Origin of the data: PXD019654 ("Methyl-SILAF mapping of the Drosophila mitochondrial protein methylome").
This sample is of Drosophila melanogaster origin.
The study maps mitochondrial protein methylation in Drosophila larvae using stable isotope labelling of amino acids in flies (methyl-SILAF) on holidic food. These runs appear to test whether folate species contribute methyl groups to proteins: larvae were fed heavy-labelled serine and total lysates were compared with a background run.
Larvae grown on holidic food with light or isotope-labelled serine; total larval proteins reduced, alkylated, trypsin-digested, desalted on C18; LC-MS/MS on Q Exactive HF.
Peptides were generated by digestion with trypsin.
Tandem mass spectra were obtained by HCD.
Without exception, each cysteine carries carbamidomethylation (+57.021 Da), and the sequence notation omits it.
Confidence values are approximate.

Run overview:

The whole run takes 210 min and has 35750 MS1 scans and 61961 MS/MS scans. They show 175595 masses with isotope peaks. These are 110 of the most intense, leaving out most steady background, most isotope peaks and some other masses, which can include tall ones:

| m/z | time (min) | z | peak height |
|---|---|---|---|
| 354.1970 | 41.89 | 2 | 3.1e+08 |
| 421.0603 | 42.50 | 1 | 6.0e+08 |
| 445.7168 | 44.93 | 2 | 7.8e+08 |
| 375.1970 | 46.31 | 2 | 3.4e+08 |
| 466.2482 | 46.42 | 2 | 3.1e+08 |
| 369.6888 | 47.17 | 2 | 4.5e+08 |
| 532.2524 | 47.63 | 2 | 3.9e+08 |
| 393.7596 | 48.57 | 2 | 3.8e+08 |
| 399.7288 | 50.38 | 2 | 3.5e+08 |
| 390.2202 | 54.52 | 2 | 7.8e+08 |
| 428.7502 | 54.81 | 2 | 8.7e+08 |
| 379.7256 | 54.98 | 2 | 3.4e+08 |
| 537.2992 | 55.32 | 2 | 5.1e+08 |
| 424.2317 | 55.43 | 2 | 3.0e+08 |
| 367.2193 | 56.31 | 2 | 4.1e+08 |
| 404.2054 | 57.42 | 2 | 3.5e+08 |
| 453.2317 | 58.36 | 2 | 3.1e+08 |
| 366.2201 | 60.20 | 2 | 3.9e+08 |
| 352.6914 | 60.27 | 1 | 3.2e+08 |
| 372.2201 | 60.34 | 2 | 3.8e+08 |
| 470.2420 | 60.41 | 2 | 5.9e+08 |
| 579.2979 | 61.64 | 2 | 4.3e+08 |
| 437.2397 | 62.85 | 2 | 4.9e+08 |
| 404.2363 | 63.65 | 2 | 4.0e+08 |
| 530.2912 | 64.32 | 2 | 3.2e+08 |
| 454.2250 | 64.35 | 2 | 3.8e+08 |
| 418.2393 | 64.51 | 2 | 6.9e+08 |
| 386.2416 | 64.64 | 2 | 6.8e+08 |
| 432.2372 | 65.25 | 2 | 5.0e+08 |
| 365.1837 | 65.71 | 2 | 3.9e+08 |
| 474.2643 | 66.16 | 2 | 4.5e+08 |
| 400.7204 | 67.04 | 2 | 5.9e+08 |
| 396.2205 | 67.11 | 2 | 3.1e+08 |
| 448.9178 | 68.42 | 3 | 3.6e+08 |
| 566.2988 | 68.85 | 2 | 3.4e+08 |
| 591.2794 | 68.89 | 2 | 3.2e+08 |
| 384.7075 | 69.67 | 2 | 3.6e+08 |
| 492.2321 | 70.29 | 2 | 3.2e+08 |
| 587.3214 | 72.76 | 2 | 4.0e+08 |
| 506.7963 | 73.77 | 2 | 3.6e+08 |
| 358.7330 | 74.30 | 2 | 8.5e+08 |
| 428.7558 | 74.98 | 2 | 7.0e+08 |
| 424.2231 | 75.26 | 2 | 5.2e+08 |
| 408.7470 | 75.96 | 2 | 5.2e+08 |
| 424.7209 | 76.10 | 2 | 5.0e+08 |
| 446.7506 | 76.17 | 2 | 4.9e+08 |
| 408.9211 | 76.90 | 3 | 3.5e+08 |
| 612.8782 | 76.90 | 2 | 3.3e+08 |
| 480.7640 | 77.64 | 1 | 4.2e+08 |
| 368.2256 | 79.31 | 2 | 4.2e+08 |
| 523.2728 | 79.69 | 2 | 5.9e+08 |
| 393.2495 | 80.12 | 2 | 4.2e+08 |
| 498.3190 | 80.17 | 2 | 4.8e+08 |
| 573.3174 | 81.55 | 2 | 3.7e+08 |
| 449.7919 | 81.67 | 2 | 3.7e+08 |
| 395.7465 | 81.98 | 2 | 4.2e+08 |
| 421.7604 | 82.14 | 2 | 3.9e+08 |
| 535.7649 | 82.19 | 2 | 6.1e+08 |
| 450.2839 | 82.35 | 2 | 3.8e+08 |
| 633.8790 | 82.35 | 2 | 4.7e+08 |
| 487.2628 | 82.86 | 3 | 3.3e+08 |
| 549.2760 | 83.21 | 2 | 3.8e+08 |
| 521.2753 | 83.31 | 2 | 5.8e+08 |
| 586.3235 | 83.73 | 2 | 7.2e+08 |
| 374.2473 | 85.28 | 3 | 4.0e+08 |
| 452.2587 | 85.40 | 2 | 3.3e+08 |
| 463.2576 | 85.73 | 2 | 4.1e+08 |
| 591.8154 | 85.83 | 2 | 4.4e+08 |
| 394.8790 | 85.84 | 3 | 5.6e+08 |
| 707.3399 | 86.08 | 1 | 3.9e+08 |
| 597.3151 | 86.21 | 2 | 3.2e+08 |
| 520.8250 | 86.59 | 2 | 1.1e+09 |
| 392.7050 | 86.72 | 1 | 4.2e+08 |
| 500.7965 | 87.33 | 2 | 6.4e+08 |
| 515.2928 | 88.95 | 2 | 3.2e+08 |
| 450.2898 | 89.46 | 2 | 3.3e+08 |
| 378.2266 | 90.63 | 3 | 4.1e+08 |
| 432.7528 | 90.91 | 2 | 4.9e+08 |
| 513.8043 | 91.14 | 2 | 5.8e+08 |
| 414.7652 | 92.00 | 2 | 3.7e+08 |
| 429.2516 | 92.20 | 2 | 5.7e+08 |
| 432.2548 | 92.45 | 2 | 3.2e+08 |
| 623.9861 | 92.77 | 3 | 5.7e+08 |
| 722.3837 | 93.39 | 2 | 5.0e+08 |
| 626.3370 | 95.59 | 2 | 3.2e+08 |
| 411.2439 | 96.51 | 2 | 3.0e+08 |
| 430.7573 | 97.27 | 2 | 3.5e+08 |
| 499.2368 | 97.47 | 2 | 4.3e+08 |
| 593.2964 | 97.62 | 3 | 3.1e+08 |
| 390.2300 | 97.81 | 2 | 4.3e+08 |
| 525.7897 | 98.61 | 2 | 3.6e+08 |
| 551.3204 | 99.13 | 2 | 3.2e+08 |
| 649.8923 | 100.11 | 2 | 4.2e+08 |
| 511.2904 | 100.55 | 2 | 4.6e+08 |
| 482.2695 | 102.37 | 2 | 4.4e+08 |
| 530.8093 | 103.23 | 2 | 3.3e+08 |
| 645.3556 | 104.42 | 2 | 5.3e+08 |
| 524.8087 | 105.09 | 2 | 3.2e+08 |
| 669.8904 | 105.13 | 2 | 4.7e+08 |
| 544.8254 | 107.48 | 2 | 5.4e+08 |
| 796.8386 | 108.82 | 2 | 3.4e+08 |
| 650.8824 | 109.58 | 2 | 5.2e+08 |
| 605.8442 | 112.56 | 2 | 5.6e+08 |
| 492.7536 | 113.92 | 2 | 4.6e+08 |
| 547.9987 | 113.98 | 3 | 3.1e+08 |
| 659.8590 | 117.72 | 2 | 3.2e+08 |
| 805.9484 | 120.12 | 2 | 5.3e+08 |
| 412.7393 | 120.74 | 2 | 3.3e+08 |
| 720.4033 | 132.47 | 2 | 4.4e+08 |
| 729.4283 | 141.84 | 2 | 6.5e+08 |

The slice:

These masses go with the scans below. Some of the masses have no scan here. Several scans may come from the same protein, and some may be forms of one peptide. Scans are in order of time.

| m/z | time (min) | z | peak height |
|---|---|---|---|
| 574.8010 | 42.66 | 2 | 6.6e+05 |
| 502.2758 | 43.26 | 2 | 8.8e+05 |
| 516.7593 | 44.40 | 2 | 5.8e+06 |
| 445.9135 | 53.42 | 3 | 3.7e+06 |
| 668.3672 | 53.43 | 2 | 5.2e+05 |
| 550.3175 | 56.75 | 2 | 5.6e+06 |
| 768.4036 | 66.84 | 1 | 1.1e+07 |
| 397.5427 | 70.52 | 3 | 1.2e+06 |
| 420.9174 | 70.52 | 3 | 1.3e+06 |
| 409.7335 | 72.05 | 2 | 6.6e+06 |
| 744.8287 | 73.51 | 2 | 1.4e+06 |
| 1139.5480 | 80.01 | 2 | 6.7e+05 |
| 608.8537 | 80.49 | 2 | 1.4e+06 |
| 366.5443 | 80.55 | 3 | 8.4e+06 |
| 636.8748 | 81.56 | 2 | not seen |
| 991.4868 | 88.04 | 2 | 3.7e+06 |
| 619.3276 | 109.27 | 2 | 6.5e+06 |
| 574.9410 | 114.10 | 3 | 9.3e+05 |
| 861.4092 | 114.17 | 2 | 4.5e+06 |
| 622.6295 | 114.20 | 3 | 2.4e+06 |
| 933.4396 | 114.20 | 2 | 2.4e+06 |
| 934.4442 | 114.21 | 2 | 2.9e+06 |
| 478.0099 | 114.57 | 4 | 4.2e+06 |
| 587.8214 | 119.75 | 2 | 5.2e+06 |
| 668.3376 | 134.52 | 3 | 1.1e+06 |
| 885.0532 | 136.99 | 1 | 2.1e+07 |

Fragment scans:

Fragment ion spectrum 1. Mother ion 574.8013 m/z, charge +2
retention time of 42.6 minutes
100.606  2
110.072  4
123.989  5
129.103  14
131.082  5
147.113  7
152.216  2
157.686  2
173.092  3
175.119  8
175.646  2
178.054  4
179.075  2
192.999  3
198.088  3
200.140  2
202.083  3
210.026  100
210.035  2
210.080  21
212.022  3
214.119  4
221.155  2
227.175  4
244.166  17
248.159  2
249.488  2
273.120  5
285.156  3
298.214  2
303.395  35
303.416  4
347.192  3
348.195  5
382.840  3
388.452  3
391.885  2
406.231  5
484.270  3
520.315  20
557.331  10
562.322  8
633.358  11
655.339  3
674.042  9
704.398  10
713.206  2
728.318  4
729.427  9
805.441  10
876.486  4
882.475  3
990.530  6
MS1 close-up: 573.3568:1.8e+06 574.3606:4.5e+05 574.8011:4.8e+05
Candidate: ASGGATAAGVSATK - 0.99
Source protein: BcDNA.GH02220 (OXA1L, Q9Y171)
Peak assignments: 147.113 (y(1)) | 248.159 (y(2)) | 406.231 (y(4)) | 562.322 (y(6)) | 633.358 (y(7)) | 704.398 (y(8)) | 805.441 (y(9)) | 876.486 (y(10)) | 990.530 (y(12)) | 273.120 (b(4)) | 129.103 (y(1)-H2O) | 198.088 (b(3)-H2O) | 131.082 (a(2))

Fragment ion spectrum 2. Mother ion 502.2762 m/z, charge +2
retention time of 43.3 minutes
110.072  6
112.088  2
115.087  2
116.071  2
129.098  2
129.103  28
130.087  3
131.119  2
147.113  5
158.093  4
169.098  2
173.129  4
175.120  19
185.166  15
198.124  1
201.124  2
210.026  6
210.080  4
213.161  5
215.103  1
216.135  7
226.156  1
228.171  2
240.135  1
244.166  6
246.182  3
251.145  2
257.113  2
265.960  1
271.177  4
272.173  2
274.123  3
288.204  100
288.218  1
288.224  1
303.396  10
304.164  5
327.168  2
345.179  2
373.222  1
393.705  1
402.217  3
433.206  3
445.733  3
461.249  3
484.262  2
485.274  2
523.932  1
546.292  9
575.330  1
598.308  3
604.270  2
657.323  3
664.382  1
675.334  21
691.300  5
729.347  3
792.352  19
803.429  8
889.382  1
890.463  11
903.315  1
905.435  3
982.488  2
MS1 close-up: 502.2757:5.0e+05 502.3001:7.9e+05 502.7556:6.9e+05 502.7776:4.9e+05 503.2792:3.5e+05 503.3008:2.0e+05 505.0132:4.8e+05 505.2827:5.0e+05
Candidate: ISKEIEER - 0.99
Source protein: BcDNA.GH02220 (OXA1L, Q9Y171)
Peak assignments: 175.120 (y(1)) | 304.164 (y(2)) | 433.206 (y(3)) | 546.292 (y(4)) | 675.334 (y(5)) | 803.429 (y(6)) | 402.217 (y(6)^2) | 890.463 (y(7)) | 445.733 (y(7)^2) | 201.124 (b(2)) | 158.093 (y(1)-NH3) | 657.323 (y(5)-H2O) | 393.705 (y(6)-NH3^2) | 173.129 (a(2)) | 327.168 (internal SKE-H2O) | 345.179 (internal SKE) | 112.088 (imm(R-NH3))
Likely interfering peptide: LCMHTANR (2+, m/z 501.74): 274.123 (b(2)) | 461.249 (y(4)) | 598.308 (y(5)) | 729.347 (y(6)) | 889.382 (y(7))

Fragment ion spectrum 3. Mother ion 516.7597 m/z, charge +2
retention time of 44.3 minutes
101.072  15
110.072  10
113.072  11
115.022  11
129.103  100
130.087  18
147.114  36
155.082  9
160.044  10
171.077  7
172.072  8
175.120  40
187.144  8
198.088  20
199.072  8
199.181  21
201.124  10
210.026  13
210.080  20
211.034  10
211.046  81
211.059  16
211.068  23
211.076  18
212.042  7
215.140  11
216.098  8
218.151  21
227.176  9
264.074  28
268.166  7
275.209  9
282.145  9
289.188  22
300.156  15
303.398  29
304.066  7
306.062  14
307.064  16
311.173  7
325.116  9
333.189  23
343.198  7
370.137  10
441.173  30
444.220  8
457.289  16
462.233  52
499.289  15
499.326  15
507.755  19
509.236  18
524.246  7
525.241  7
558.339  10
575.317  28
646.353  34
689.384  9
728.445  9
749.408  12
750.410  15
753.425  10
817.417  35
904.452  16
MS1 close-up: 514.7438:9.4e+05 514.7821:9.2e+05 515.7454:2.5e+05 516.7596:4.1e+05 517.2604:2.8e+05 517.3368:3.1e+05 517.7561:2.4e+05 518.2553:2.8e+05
Candidate: QSGNAIESAR - 0.99
Source protein: BcDNA.GH02220 (OXA1L, Q9Y171)
Peak assignments: 175.120 (y(1)) | 333.189 (y(3)) | 462.233 (y(4)) | 575.317 (y(5)) | 646.353 (y(6)) | 817.417 (y(8)) | 904.452 (y(9)) | 216.098 (b(2)) | 444.220 (y(4)-H2O) | 198.088 (b(2)-H2O) | 199.072 (b(2)-NH3) | 370.137 (b(4)-NH3) | 441.173 (b(5)-NH3) | 101.072 (a(1)) | 507.755 (precursor-H2O^2)

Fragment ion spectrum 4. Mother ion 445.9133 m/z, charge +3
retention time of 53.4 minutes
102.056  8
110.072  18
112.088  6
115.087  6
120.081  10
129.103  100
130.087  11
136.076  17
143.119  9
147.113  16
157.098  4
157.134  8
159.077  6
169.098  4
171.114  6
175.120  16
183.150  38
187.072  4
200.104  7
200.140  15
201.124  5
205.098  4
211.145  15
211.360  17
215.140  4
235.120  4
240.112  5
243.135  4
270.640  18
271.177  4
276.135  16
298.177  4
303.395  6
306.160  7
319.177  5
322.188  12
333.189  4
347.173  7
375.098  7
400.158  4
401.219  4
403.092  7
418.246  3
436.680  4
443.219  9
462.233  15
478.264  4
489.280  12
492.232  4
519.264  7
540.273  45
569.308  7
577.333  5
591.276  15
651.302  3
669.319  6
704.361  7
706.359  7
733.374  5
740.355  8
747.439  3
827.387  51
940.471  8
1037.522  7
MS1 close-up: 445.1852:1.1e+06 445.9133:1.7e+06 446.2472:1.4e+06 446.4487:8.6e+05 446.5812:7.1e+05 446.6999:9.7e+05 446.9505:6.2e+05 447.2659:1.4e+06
Candidate: VAKPISAEPHMR - 0.99
Source protein: BcDNA.GH02220 (OXA1L, Q9Y171)
Peak assignments: 175.120 (y(1)) | 306.160 (y(2)) | 443.219 (y(3)) | 540.273 (y(4)) | 270.640 (y(4)^2) | 669.319 (y(5)) | 740.355 (y(6)) | 827.387 (y(7)) | 940.471 (y(8)) | 1037.522 (y(9)) | 519.264 (y(9)^2) | 171.114 (b(2)) | 651.302 (y(5)-H2O) | 143.119 (a(2)) | 298.177 (internal PIS) | 102.056 (imm(E)) | 110.072 (imm(H)) | 112.088 (imm(R-NH3))

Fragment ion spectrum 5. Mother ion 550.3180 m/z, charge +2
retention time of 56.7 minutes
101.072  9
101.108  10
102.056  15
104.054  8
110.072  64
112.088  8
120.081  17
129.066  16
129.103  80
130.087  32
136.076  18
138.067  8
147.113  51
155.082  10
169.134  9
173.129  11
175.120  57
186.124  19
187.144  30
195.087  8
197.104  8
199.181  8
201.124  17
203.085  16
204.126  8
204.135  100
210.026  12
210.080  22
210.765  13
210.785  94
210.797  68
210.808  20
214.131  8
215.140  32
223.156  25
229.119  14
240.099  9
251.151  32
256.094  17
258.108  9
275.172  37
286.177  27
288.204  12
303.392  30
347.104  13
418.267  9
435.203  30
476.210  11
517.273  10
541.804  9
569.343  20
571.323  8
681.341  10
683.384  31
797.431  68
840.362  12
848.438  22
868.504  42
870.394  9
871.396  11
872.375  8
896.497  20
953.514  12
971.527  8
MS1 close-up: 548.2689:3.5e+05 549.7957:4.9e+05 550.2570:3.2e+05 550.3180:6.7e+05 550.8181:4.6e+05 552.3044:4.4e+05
Candidate: GRELINNVGK - 0.90
Source protein: Reactive oxygen species modulator 1 (Dmel\CG6878, Q9VUM2)
Peak assignments: 147.113 (y(1)) | 204.135 (y(2)) | 214.131 (b(2)) | 569.343 (b(5)) | 683.384 (b(6)) | 797.431 (b(7)) | 896.497 (b(8)) | 953.514 (b(9)) | 129.103 (y(1)-H2O) | 130.087 (y(1)-NH3) | 186.124 (y(2)-H2O) | 286.177 (y(3)-NH3) | 197.104 (b(2)-NH3) | 868.504 (a(8)) | 541.804 (precursor-NH3^2) | 101.108 (imm(K)) | 102.056 (imm(E)) | 112.088 (imm(R-NH3))

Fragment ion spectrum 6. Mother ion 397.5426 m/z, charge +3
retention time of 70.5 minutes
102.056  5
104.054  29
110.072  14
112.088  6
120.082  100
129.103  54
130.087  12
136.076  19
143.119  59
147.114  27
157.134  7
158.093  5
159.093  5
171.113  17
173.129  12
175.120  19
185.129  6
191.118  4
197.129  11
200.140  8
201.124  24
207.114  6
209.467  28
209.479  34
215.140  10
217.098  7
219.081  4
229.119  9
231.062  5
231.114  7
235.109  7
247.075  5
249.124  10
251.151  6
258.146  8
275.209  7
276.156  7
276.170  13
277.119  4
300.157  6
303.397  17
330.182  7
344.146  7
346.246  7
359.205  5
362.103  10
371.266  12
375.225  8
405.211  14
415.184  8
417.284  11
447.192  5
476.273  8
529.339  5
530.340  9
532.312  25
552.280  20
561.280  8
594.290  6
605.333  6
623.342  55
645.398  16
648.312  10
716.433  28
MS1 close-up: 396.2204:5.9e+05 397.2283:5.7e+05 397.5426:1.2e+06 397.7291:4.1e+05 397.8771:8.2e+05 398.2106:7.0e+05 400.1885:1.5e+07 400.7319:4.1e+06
Candidate: MDDIALDAAKK - 0.99
Source protein: ribose-5-phosphate isomerase (CG30410, A9UNB7)
Peak assignments: 147.114 (y(1)) | 275.209 (y(2)) | 346.246 (y(3)) | 417.284 (y(4)) | 532.312 (y(5)) | 645.398 (y(6)) | 716.433 (y(7)) | 247.075 (b(2)) | 362.103 (b(3)) | 129.103 (y(1)-H2O) | 130.087 (y(1)-NH3) | 258.146 (y(5)-NH3^2) | 219.081 (a(2)) | 300.157 (internal DIA) | 344.146 (internal DDI) | 415.184 (internal DDIA) | 104.054 (imm(M))

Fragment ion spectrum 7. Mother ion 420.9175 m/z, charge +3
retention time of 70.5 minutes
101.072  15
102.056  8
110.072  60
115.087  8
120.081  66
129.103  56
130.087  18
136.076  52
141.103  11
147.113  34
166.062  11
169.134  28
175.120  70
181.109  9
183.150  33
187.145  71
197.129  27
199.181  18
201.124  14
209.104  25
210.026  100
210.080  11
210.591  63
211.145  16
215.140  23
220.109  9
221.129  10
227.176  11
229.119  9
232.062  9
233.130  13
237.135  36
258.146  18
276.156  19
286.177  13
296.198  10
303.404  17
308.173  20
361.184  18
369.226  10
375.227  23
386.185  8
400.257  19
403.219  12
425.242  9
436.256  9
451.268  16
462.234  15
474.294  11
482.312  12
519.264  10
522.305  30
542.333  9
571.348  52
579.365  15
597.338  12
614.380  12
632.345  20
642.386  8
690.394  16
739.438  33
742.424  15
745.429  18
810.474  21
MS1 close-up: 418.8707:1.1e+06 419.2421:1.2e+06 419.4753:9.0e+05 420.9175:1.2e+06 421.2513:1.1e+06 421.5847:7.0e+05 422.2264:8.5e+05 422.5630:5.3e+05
Candidate: TLVHAPAPVVEK - 0.99
Source protein: MIP24391p (Dmel\CG8541, Q9VS76)
Peak assignments: 147.113 (y(1)) | 276.156 (y(2)) | 375.227 (y(3)) | 474.294 (y(4)) | 571.348 (y(5)) | 286.177 (y(5)^2) | 642.386 (y(6)) | 739.438 (y(7)) | 810.474 (y(8)) | 215.140 (b(2)) | 451.268 (b(4)) | 522.305 (b(5)) | 690.394 (b(7)) | 129.103 (y(1)-H2O) | 130.087 (y(1)-NH3) | 258.146 (y(2)-H2O) | 197.129 (b(2)-H2O) | 296.198 (b(3)-H2O) | 187.145 (a(2)) | 308.173 (internal VHA) | 425.242 (internal PVVE) | 102.056 (imm(E)) | 110.072 (imm(H))

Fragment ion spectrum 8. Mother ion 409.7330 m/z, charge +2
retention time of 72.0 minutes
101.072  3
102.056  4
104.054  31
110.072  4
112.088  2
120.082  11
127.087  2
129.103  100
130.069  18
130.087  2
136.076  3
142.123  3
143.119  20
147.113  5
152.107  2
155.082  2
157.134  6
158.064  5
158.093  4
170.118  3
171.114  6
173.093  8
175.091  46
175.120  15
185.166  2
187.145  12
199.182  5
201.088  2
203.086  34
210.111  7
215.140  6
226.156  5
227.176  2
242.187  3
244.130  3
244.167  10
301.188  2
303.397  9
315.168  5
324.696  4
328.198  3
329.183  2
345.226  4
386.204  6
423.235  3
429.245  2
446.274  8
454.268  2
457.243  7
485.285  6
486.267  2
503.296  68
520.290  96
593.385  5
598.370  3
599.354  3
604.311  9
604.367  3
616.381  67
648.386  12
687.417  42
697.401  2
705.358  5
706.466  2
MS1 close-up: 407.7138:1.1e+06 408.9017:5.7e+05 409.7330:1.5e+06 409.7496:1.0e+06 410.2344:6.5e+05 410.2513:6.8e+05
Candidate: MAIGTGIR - 0.99
Source protein: Reactive oxygen species modulator 1 (Dmel\CG6878, Q9VUM2)
Peak assignments: 175.120 (y(1)) | 345.226 (y(3)) | 446.274 (y(4)) | 503.296 (y(5)) | 616.381 (y(6)) | 687.417 (y(7)) | 203.086 (b(2)) | 158.093 (y(1)-NH3) | 328.198 (y(3)-NH3) | 429.245 (y(4)-NH3) | 485.285 (y(5)-H2O) | 486.267 (y(5)-NH3) | 598.370 (y(6)-H2O) | 599.354 (y(6)-NH3) | 175.091 (a(2)) | 143.119 (internal IG-CO) | 171.114 (internal IG) | 329.183 (internal IGTG) | 104.054 (imm(M)) | 112.088 (imm(R-NH3))

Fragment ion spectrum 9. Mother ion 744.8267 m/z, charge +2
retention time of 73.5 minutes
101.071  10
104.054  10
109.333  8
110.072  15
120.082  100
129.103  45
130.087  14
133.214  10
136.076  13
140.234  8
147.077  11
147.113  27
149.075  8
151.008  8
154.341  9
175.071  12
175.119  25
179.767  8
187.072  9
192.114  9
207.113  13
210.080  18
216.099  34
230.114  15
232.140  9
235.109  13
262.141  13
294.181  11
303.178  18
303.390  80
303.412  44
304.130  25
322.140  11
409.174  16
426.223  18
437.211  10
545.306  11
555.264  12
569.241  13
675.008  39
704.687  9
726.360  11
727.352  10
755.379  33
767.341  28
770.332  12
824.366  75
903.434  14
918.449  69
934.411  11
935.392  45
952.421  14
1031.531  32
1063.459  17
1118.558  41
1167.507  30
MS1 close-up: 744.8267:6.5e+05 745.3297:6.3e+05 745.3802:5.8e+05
Candidate: SSFSQQGPTCFDK - 0.99
Source protein: Reactive oxygen species modulator 1 (Dmel\CG6878, Q9VUM2)
Peak assignments: 147.113 (y(1)) | 262.141 (y(2)) | 569.241 (y(4)) | 767.341 (y(6)) | 824.366 (y(7)) | 952.421 (y(8)) | 1167.507 (y(10)) | 175.071 (b(2)) | 322.140 (b(3)) | 409.174 (b(4)) | 129.103 (y(1)-H2O) | 130.087 (y(1)-NH3) | 934.411 (y(8)-H2O) | 935.392 (y(8)-NH3) | 1063.459 (y(9)-NH3) | 304.130 (b(3)-H2O) | 147.077 (a(2)) | 101.071 (imm(Q)) | 120.082 (imm(F))

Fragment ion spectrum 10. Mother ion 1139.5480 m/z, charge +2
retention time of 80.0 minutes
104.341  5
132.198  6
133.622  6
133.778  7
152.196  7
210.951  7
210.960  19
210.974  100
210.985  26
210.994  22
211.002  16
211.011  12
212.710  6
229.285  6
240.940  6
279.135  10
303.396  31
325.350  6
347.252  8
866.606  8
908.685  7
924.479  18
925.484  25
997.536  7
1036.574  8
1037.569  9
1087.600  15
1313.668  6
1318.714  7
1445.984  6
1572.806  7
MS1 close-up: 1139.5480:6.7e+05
Candidate: unknown

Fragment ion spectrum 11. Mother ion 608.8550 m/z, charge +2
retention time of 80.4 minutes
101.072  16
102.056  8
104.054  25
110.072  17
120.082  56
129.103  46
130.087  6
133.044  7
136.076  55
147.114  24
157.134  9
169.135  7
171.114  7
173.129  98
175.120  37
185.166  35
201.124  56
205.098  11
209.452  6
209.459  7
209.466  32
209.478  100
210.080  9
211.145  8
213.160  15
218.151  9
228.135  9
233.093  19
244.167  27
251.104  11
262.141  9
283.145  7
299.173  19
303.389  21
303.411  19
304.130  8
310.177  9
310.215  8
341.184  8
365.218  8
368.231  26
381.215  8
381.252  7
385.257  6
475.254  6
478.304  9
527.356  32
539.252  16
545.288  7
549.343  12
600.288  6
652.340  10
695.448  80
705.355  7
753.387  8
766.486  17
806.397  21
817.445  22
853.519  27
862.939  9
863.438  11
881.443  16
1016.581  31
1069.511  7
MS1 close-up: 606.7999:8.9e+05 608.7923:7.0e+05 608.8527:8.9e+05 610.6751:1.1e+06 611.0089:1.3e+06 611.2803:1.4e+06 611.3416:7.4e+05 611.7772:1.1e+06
Candidate: TVYSAPAPVLAK - 0.99
Source protein: MIP24391p (Dmel\CG8541, Q9VS76)
Peak assignments: 147.114 (y(1)) | 218.151 (y(2)) | 527.356 (y(5)) | 695.448 (y(7)) | 766.486 (y(8)) | 853.519 (y(9)) | 1016.581 (y(10)) | 201.124 (b(2)) | 129.103 (y(1)-H2O) | 130.087 (y(1)-NH3) | 173.129 (a(2)) | 310.215 (internal PVL) | 365.218 (internal PAPV) | 381.252 (internal APVL) | 478.304 (internal PAPVL) | 549.343 (internal PAPVLA) | 136.076 (imm(Y))
Likely interfering peptide: FGMGATLSGTM[Oxidation]K (2+, m/z 608.79): 205.098 (b(2)) | 539.252 (y(5)) | 652.340 (y(6)) | 753.387 (y(7)) | 881.443 (y(9)) | 1069.511 (y(11))

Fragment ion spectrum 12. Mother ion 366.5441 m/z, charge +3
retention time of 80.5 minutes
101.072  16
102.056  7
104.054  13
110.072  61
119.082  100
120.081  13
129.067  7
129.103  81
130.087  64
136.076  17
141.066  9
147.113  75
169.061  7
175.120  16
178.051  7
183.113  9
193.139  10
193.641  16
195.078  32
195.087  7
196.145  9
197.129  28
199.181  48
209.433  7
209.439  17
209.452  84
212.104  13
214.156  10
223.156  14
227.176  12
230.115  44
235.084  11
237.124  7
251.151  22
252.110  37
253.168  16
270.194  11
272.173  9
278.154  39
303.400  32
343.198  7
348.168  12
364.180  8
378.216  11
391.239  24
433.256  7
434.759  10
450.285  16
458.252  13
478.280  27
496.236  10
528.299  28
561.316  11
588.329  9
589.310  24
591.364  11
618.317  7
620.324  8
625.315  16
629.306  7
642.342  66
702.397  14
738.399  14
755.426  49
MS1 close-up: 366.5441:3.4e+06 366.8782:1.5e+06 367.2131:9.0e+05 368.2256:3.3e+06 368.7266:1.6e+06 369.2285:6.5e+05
Candidate: TQLLNHIMK - 0.99
Source protein: SD19278p (Tim23, Q8MRW1)
Peak assignments: 147.113 (y(1)) | 278.154 (y(2)) | 391.239 (y(3)) | 528.299 (y(4)) | 642.342 (y(5)) | 755.426 (y(6)) | 378.216 (y(6)^2) | 434.759 (y(7)^2) | 230.115 (b(2)) | 343.198 (b(3)) | 129.103 (y(1)-H2O) | 130.087 (y(1)-NH3) | 625.315 (y(5)-NH3) | 738.399 (y(6)-NH3) | 212.104 (b(2)-H2O) | 478.280 (internal LLNH) | 496.236 (internal NHIM) | 101.072 (imm(Q)) | 104.054 (imm(M)) | 110.072 (imm(H))

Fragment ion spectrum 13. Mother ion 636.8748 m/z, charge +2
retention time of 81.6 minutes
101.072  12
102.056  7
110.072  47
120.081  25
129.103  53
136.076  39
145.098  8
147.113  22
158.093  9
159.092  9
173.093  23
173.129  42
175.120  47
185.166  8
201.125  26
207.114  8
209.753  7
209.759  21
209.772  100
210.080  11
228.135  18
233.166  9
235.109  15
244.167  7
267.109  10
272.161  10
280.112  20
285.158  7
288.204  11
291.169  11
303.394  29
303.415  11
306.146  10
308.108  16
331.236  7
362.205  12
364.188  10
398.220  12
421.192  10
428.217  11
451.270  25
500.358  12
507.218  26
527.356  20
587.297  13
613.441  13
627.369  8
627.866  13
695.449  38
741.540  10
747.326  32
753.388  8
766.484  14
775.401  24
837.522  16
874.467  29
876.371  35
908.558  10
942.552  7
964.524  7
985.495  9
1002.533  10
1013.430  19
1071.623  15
Candidate: TVYAAAPAPVLAK picked at isotope +1 - 0.99
Source protein: MIP24391p (Dmel\CG8541, Q9VS76)
Peak assignments: 147.113 (y(1)) | 331.236 (y(3)) | 527.356 (y(5)) | 695.449 (y(7)) | 766.484 (y(8)) | 837.522 (y(9)) | 908.558 (y(10)) | 1071.623 (y(11)) | 201.125 (b(2)) | 364.188 (b(3)) | 129.103 (y(1)-H2O) | 173.129 (a(2)) | 627.369 (precursor-H2O^2) | 627.866 (precursor-NH3^2) | 306.146 (internal YAA) | 136.076 (imm(Y))

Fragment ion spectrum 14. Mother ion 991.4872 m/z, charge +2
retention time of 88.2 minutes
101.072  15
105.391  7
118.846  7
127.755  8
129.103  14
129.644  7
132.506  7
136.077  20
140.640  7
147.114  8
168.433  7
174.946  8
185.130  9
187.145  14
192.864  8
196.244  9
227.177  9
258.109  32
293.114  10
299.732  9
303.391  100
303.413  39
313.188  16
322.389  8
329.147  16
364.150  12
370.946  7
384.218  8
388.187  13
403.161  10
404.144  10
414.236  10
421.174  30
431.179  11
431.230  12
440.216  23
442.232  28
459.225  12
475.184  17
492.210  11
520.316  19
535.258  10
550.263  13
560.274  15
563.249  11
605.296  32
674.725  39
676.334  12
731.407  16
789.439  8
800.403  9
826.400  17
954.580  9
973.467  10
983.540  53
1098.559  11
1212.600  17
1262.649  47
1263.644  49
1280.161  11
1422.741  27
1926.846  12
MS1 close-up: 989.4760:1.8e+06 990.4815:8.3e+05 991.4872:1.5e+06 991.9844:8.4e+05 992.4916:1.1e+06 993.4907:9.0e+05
Candidate: SDLDEPLNDPATGHPIYK - 0.90
Source protein: V-type proton ATPase subunit a (Vha100-2, Q9VE75)
Peak assignments: 147.114 (y(1)) | 520.316 (y(4)) | 983.540 (y(9)) | 1098.559 (y(10)) | 1212.600 (y(11)) | 1422.741 (y(13)) | 431.179 (b(4)) | 129.103 (y(1)-H2O) | 136.077 (imm(Y))

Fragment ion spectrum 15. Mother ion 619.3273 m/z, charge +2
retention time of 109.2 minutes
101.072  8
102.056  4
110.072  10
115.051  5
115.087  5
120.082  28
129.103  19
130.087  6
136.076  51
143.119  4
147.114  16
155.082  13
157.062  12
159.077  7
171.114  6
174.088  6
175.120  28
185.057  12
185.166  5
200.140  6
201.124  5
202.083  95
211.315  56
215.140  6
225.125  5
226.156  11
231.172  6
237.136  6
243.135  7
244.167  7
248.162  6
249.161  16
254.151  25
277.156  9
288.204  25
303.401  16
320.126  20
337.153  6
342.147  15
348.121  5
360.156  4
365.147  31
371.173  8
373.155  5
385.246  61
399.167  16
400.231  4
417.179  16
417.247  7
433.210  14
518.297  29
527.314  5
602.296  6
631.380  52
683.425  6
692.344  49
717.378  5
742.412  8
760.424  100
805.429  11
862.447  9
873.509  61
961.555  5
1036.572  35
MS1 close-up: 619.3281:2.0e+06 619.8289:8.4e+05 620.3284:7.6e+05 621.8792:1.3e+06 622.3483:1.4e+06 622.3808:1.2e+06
Candidate: SNYLELTELR - 0.99
Source protein: V-type proton ATPase subunit a (Vha100-2, Q9VE75)
Peak assignments: 175.120 (y(1)) | 288.204 (y(2)) | 417.247 (y(3)) | 518.297 (y(4)) | 631.380 (y(5)) | 760.424 (y(6)) | 873.509 (y(7)) | 1036.572 (y(8)) | 202.083 (b(2)) | 365.147 (b(3)) | 742.412 (y(6)-H2O) | 185.057 (b(2)-NH3) | 348.121 (b(3)-NH3) | 174.088 (a(2)) | 337.153 (a(3)) | 215.140 (internal LT) | 225.125 (internal LE-H2O) | 243.135 (internal LE) | 249.161 (internal YL-CO) | 277.156 (internal YL) | 102.056 (imm(E)) | 136.076 (imm(Y))

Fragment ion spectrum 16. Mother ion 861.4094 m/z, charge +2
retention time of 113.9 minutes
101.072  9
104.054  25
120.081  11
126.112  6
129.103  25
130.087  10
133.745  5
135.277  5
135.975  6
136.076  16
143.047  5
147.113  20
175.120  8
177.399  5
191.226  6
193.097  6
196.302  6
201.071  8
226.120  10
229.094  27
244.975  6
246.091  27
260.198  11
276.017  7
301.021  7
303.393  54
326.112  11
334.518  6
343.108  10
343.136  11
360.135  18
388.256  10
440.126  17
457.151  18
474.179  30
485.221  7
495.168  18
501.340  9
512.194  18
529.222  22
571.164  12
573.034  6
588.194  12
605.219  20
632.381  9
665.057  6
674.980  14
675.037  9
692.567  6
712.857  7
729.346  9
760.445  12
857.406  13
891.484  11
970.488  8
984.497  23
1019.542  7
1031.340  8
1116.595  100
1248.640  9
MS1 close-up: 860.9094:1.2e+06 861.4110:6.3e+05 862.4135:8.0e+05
Candidate: MNNNMPQMQMLQLK picked at isotope +1 - 0.99
Source protein: BcDNA.GH02220 (OXA1L, Q9Y171)
Peak assignments: 147.113 (y(1)) | 260.198 (y(2)) | 388.256 (y(3)) | 501.340 (y(4)) | 632.381 (y(5)) | 760.445 (y(6)) | 891.484 (y(7)) | 1019.542 (y(8)) | 1116.595 (y(9)) | 246.091 (b(2)) | 360.135 (b(3)) | 474.179 (b(4)) | 605.219 (b(5)) | 129.103 (y(1)-H2O) | 130.087 (y(1)-NH3) | 343.108 (b(3)-NH3) | 457.151 (b(4)-NH3) | 588.194 (b(5)-NH3) | 226.120 (internal PQ) | 229.094 (internal NN) | 343.136 (internal NNN) | 485.221 (internal PQMQ) | 729.346 (internal PQMQML) | 101.072 (imm(Q)) | 104.054 (imm(M))

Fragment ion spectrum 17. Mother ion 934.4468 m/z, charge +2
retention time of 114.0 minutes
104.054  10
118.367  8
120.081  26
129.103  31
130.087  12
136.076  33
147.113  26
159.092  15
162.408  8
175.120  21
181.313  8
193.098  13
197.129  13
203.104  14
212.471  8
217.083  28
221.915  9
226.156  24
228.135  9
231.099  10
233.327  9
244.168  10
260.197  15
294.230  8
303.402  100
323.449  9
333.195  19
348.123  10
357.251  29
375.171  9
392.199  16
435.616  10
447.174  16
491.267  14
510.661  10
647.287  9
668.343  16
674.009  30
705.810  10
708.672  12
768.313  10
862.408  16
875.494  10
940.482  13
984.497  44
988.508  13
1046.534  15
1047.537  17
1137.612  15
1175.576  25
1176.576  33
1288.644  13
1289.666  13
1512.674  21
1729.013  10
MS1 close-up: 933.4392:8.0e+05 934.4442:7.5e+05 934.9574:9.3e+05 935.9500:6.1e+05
Candidate: TESEMIELAQNEVNMK picked at isotope +2 - 0.99
Source protein: V-type proton ATPase subunit a (Vha100-2, Q9VE75)
Peak assignments: 147.113 (y(1)) | 392.199 (y(3)) | 491.267 (y(4)) | 862.408 (y(7)) | 1046.534 (y(9)) | 1175.576 (y(10)) | 231.099 (b(2)) | 447.174 (b(4)) | 129.103 (y(1)-H2O) | 130.087 (y(1)-NH3) | 375.171 (y(3)-NH3) | 203.104 (a(2)) | 348.123 (internal SEM) | 104.054 (imm(M)) | 1047.537 (y(9) isotope) | 1176.576 (y(10) isotope)

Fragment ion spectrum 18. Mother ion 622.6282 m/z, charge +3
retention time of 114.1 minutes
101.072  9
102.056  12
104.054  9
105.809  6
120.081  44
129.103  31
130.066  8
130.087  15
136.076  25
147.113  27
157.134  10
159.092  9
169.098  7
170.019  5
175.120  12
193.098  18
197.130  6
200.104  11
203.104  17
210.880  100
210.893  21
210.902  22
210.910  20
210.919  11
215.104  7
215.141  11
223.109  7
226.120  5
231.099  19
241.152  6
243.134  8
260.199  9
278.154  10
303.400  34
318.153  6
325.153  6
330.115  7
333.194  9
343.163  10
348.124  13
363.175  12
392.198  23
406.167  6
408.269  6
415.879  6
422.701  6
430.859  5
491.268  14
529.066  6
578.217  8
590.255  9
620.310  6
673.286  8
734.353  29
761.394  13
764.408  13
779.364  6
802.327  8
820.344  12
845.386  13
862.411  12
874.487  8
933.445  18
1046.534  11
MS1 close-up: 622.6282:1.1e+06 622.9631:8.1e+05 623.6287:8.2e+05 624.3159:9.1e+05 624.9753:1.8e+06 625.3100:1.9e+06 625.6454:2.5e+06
Candidate: TESEMIELAQNEVNMK - 0.99
Source protein: V-type proton ATPase subunit a (Vha100-2, Q9VE75)
Peak assignments: 147.113 (y(1)) | 278.154 (y(2)) | 392.198 (y(3)) | 491.268 (y(4)) | 620.310 (y(5)) | 734.353 (y(6)) | 862.411 (y(7)) | 933.445 (y(8)) | 1046.534 (y(9)) | 231.099 (b(2)) | 578.217 (b(5)) | 820.344 (b(7)) | 129.103 (y(1)-H2O) | 130.087 (y(1)-NH3) | 845.386 (y(7)-NH3) | 422.701 (y(7)-H2O^2) | 673.286 (b(6)-H2O) | 802.327 (b(7)-H2O) | 203.104 (a(2)) | 325.153 (internal NEV-H2O) | 330.115 (internal SEM-H2O) | 343.163 (internal NEV) | 348.124 (internal SEM) | 101.072 (imm(Q)) | 102.056 (imm(E)) | 104.054 (imm(M))

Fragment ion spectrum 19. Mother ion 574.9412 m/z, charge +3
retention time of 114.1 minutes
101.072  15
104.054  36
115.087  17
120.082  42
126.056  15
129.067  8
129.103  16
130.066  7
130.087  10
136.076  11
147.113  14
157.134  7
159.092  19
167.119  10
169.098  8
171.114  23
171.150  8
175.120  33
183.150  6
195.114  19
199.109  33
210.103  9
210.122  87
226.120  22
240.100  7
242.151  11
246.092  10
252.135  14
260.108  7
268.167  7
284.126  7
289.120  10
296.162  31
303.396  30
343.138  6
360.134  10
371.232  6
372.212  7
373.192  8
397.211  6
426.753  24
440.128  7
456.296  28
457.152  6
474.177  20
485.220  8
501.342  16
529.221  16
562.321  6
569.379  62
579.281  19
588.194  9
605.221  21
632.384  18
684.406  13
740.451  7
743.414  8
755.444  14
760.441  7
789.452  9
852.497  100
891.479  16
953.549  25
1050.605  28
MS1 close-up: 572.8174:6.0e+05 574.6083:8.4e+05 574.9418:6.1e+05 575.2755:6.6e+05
Candidate: MNNNMPQMQMLQLK picked at isotope +2 - 0.98
Source protein: BcDNA.GH02220 (OXA1L, Q9Y171)
Peak assignments: 147.113 (y(1)) | 501.342 (y(4)) | 632.384 (y(5)) | 760.441 (y(6)) | 891.479 (y(7)) | 246.092 (b(2)) | 360.134 (b(3)) | 474.177 (b(4)) | 605.221 (b(5)) | 129.103 (y(1)-H2O) | 130.087 (y(1)-NH3) | 371.232 (y(3)-NH3) | 743.414 (y(6)-NH3) | 372.212 (y(6)-NH3^2) | 457.152 (b(4)-NH3) | 588.194 (b(5)-NH3) | 101.072 (imm(Q)) | 104.054 (imm(M))

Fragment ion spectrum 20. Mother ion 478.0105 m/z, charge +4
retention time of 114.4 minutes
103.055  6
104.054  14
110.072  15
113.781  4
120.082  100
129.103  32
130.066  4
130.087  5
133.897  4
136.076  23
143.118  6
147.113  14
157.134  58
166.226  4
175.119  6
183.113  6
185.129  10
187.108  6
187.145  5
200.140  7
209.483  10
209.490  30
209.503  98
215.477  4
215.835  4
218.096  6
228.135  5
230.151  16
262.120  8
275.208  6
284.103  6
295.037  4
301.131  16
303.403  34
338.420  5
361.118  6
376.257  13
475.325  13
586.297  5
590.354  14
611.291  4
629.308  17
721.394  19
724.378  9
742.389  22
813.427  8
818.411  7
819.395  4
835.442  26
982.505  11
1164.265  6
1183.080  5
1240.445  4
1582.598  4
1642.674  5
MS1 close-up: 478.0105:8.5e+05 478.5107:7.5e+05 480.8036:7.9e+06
Candidate: AIYHTLNLFNMDVTKK picked at isotope +1 - 0.99
Source protein: V-type proton ATPase subunit a (Vha100-2, Q9VE75)
Peak assignments: 147.113 (y(1)) | 275.208 (y(2)) | 376.257 (y(3)) | 475.325 (y(4)) | 590.354 (y(5)) | 721.394 (y(6)) | 835.442 (y(7)) | 982.505 (y(8)) | 185.129 (b(2)) | 586.297 (b(5)) | 813.427 (b(7)) | 129.103 (y(1)-H2O) | 130.087 (y(1)-NH3) | 818.411 (y(7)-NH3) | 157.134 (a(2)) | 200.140 (internal LN-CO) | 228.135 (internal LN) | 230.151 (internal TK) | 262.120 (internal FN) | 301.131 (internal YH) | 361.118 (internal NMD) | 104.054 (imm(M)) | 110.072 (imm(H)) | 120.082 (imm(F)) | 136.076 (imm(Y))

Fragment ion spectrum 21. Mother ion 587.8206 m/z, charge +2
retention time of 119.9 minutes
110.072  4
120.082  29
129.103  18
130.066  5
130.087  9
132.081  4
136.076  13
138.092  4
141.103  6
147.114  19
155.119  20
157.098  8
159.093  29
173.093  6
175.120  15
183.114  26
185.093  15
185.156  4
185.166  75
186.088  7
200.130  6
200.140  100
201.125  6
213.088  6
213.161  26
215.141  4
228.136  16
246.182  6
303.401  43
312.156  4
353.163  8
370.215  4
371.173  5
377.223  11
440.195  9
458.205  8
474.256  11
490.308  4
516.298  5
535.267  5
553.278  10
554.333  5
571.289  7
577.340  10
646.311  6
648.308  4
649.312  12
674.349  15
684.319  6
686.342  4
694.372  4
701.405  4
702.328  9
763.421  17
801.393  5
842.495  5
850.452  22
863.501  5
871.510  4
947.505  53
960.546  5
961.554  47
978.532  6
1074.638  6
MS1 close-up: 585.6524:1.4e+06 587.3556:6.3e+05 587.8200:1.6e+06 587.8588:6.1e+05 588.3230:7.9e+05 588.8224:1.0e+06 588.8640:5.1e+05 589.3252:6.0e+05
Candidate: NLPSWSIMVK - 0.99
Source protein: V-type proton ATPase subunit a (Vha100-2, Q9VE75)
Peak assignments: 147.114 (y(1)) | 246.182 (y(2)) | 377.223 (y(3)) | 490.308 (y(4)) | 577.340 (y(5)) | 763.421 (y(6)) | 850.452 (y(7)) | 947.505 (y(8)) | 474.256 (y(8)^2) | 228.136 (b(2)) | 129.103 (y(1)-H2O) | 130.087 (y(1)-NH3) | 200.140 (a(2)) | 353.163 (internal PSW-H2O) | 371.173 (internal PSW) | 458.205 (internal PSWS) | 571.289 (internal PSWSI) | 702.328 (internal PSWSIM) | 159.093 (imm(W))

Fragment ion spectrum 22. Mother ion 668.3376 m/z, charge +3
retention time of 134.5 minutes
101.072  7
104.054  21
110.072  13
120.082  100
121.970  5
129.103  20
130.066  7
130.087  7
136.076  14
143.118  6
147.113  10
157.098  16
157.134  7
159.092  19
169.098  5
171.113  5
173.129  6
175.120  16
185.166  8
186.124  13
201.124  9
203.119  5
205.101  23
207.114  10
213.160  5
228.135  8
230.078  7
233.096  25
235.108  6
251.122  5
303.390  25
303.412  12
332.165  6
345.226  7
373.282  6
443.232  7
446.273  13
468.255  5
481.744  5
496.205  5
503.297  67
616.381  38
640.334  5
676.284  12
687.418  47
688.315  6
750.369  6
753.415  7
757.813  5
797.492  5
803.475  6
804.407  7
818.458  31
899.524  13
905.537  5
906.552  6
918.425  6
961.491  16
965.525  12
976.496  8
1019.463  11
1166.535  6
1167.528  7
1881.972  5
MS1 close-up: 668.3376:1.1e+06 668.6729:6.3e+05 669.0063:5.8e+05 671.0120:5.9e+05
Candidate: TMVQGGGTFGTFMAIGTGIR picked at isotope +1 - 0.99
Source protein: Reactive oxygen species modulator 1 (Dmel\CG6878, Q9VUM2)
Peak assignments: 175.120 (y(1)) | 345.226 (y(3)) | 446.273 (y(4)) | 503.297 (y(5)) | 616.381 (y(6)) | 687.418 (y(7)) | 818.458 (y(8)) | 965.525 (y(9)) | 233.096 (b(2)) | 332.165 (b(3)) | 918.425 (b(10)-H2O) | 1019.463 (b(11)-H2O) | 1166.535 (b(12)-H2O) | 1167.528 (b(12)-NH3) | 205.101 (a(2)) | 143.118 (internal IG-CO) | 171.113 (internal IG) | 228.135 (internal VQ) | 101.072 (imm(Q)) | 104.054 (imm(M)) | 120.082 (imm(F))

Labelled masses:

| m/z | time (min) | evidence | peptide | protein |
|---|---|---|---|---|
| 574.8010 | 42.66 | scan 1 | ASGGATAAGVSATK | OXA1L |
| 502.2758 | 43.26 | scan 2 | ISKEIEER | OXA1L |
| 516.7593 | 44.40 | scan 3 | QSGNAIESAR | OXA1L |
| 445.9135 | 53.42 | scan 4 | VAKPISAEPHMR | OXA1L |
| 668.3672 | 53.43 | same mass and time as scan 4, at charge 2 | VAKPISAEPHMR | OXA1L |
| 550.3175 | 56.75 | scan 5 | GRELINNVGK | Reactive oxygen species modulator 1 (Q9VUM2) |
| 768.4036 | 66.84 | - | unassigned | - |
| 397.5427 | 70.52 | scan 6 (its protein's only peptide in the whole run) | MDDIALDAAKK | ribose-5-phosphate isomerase (A9UNB7) (rests on one peptide) |
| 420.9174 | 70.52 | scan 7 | TLVHAPAPVVEK | MIP24391p (Q9VS76) |
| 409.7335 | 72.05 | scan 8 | MAIGTGIR | Reactive oxygen species modulator 1 (Q9VUM2) |
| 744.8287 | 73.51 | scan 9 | SSFSQQGPTCFDK | Reactive oxygen species modulator 1 (Q9VUM2) |
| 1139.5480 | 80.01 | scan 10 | unassigned | - |
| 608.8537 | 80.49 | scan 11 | TVYSAPAPVLAK | MIP24391p (Q9VS76) |
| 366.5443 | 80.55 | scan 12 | TQLLNHIMK | Tim23 |
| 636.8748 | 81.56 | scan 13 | TVYAAAPAPVLAK picked at isotope +1 | MIP24391p (Q9VS76) |
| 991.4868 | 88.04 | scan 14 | SDLDEPLNDPATGHPIYK | Vha100-2 |
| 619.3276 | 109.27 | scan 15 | SNYLELTELR | Vha100-2 |
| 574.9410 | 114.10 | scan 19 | MNNNMPQMQMLQLK picked at isotope +2 | OXA1L |
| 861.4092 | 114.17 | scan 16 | MNNNMPQMQMLQLK picked at isotope +1 | OXA1L |
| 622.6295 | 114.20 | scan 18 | TESEMIELAQNEVNMK | Vha100-2 |
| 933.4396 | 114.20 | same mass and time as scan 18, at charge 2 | TESEMIELAQNEVNMK | Vha100-2 |
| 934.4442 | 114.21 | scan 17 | TESEMIELAQNEVNMK picked at isotope +2 | Vha100-2 |
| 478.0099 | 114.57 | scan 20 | AIYHTLNLFNMDVTKK picked at isotope +1 | Vha100-2 |
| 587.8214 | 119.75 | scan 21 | NLPSWSIMVK | Vha100-2 |
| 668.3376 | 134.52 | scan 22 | TMVQGGGTFGTFMAIGTGIR picked at isotope +1 | Reactive oxygen species modulator 1 (Q9VUM2) |
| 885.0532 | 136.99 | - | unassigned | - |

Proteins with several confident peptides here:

- Scans 1, 2, 3, 4, 16 and 19: 5 peptides of BcDNA.GH02220 (OXA1L, Q9Y171). These scans cover residues 65-78, 181-194, 200-209, 387-394 and 421-432 of its 441 residues.
- Scans 5, 8, 9 and 22: 4 peptides of Reactive oxygen species modulator 1 (Dmel\CG6878, Q9VUM2). These scans cover residues 6-18 and 49-78 of its 79 residues.
- Scans 7, 11 and 13: 3 peptides of MIP24391p (Dmel\CG8541, Q9VS76). These scans cover residues 101-125 and 183-194 of its 275 residues.
- Scans 14, 15, 17, 18, 20 and 21: 5 peptides of V-type proton ATPase subunit a (Vha100-2, Q9VE75). These scans cover residues 105-130, 200-217, 289-298 and 302-317 of its 834 residues.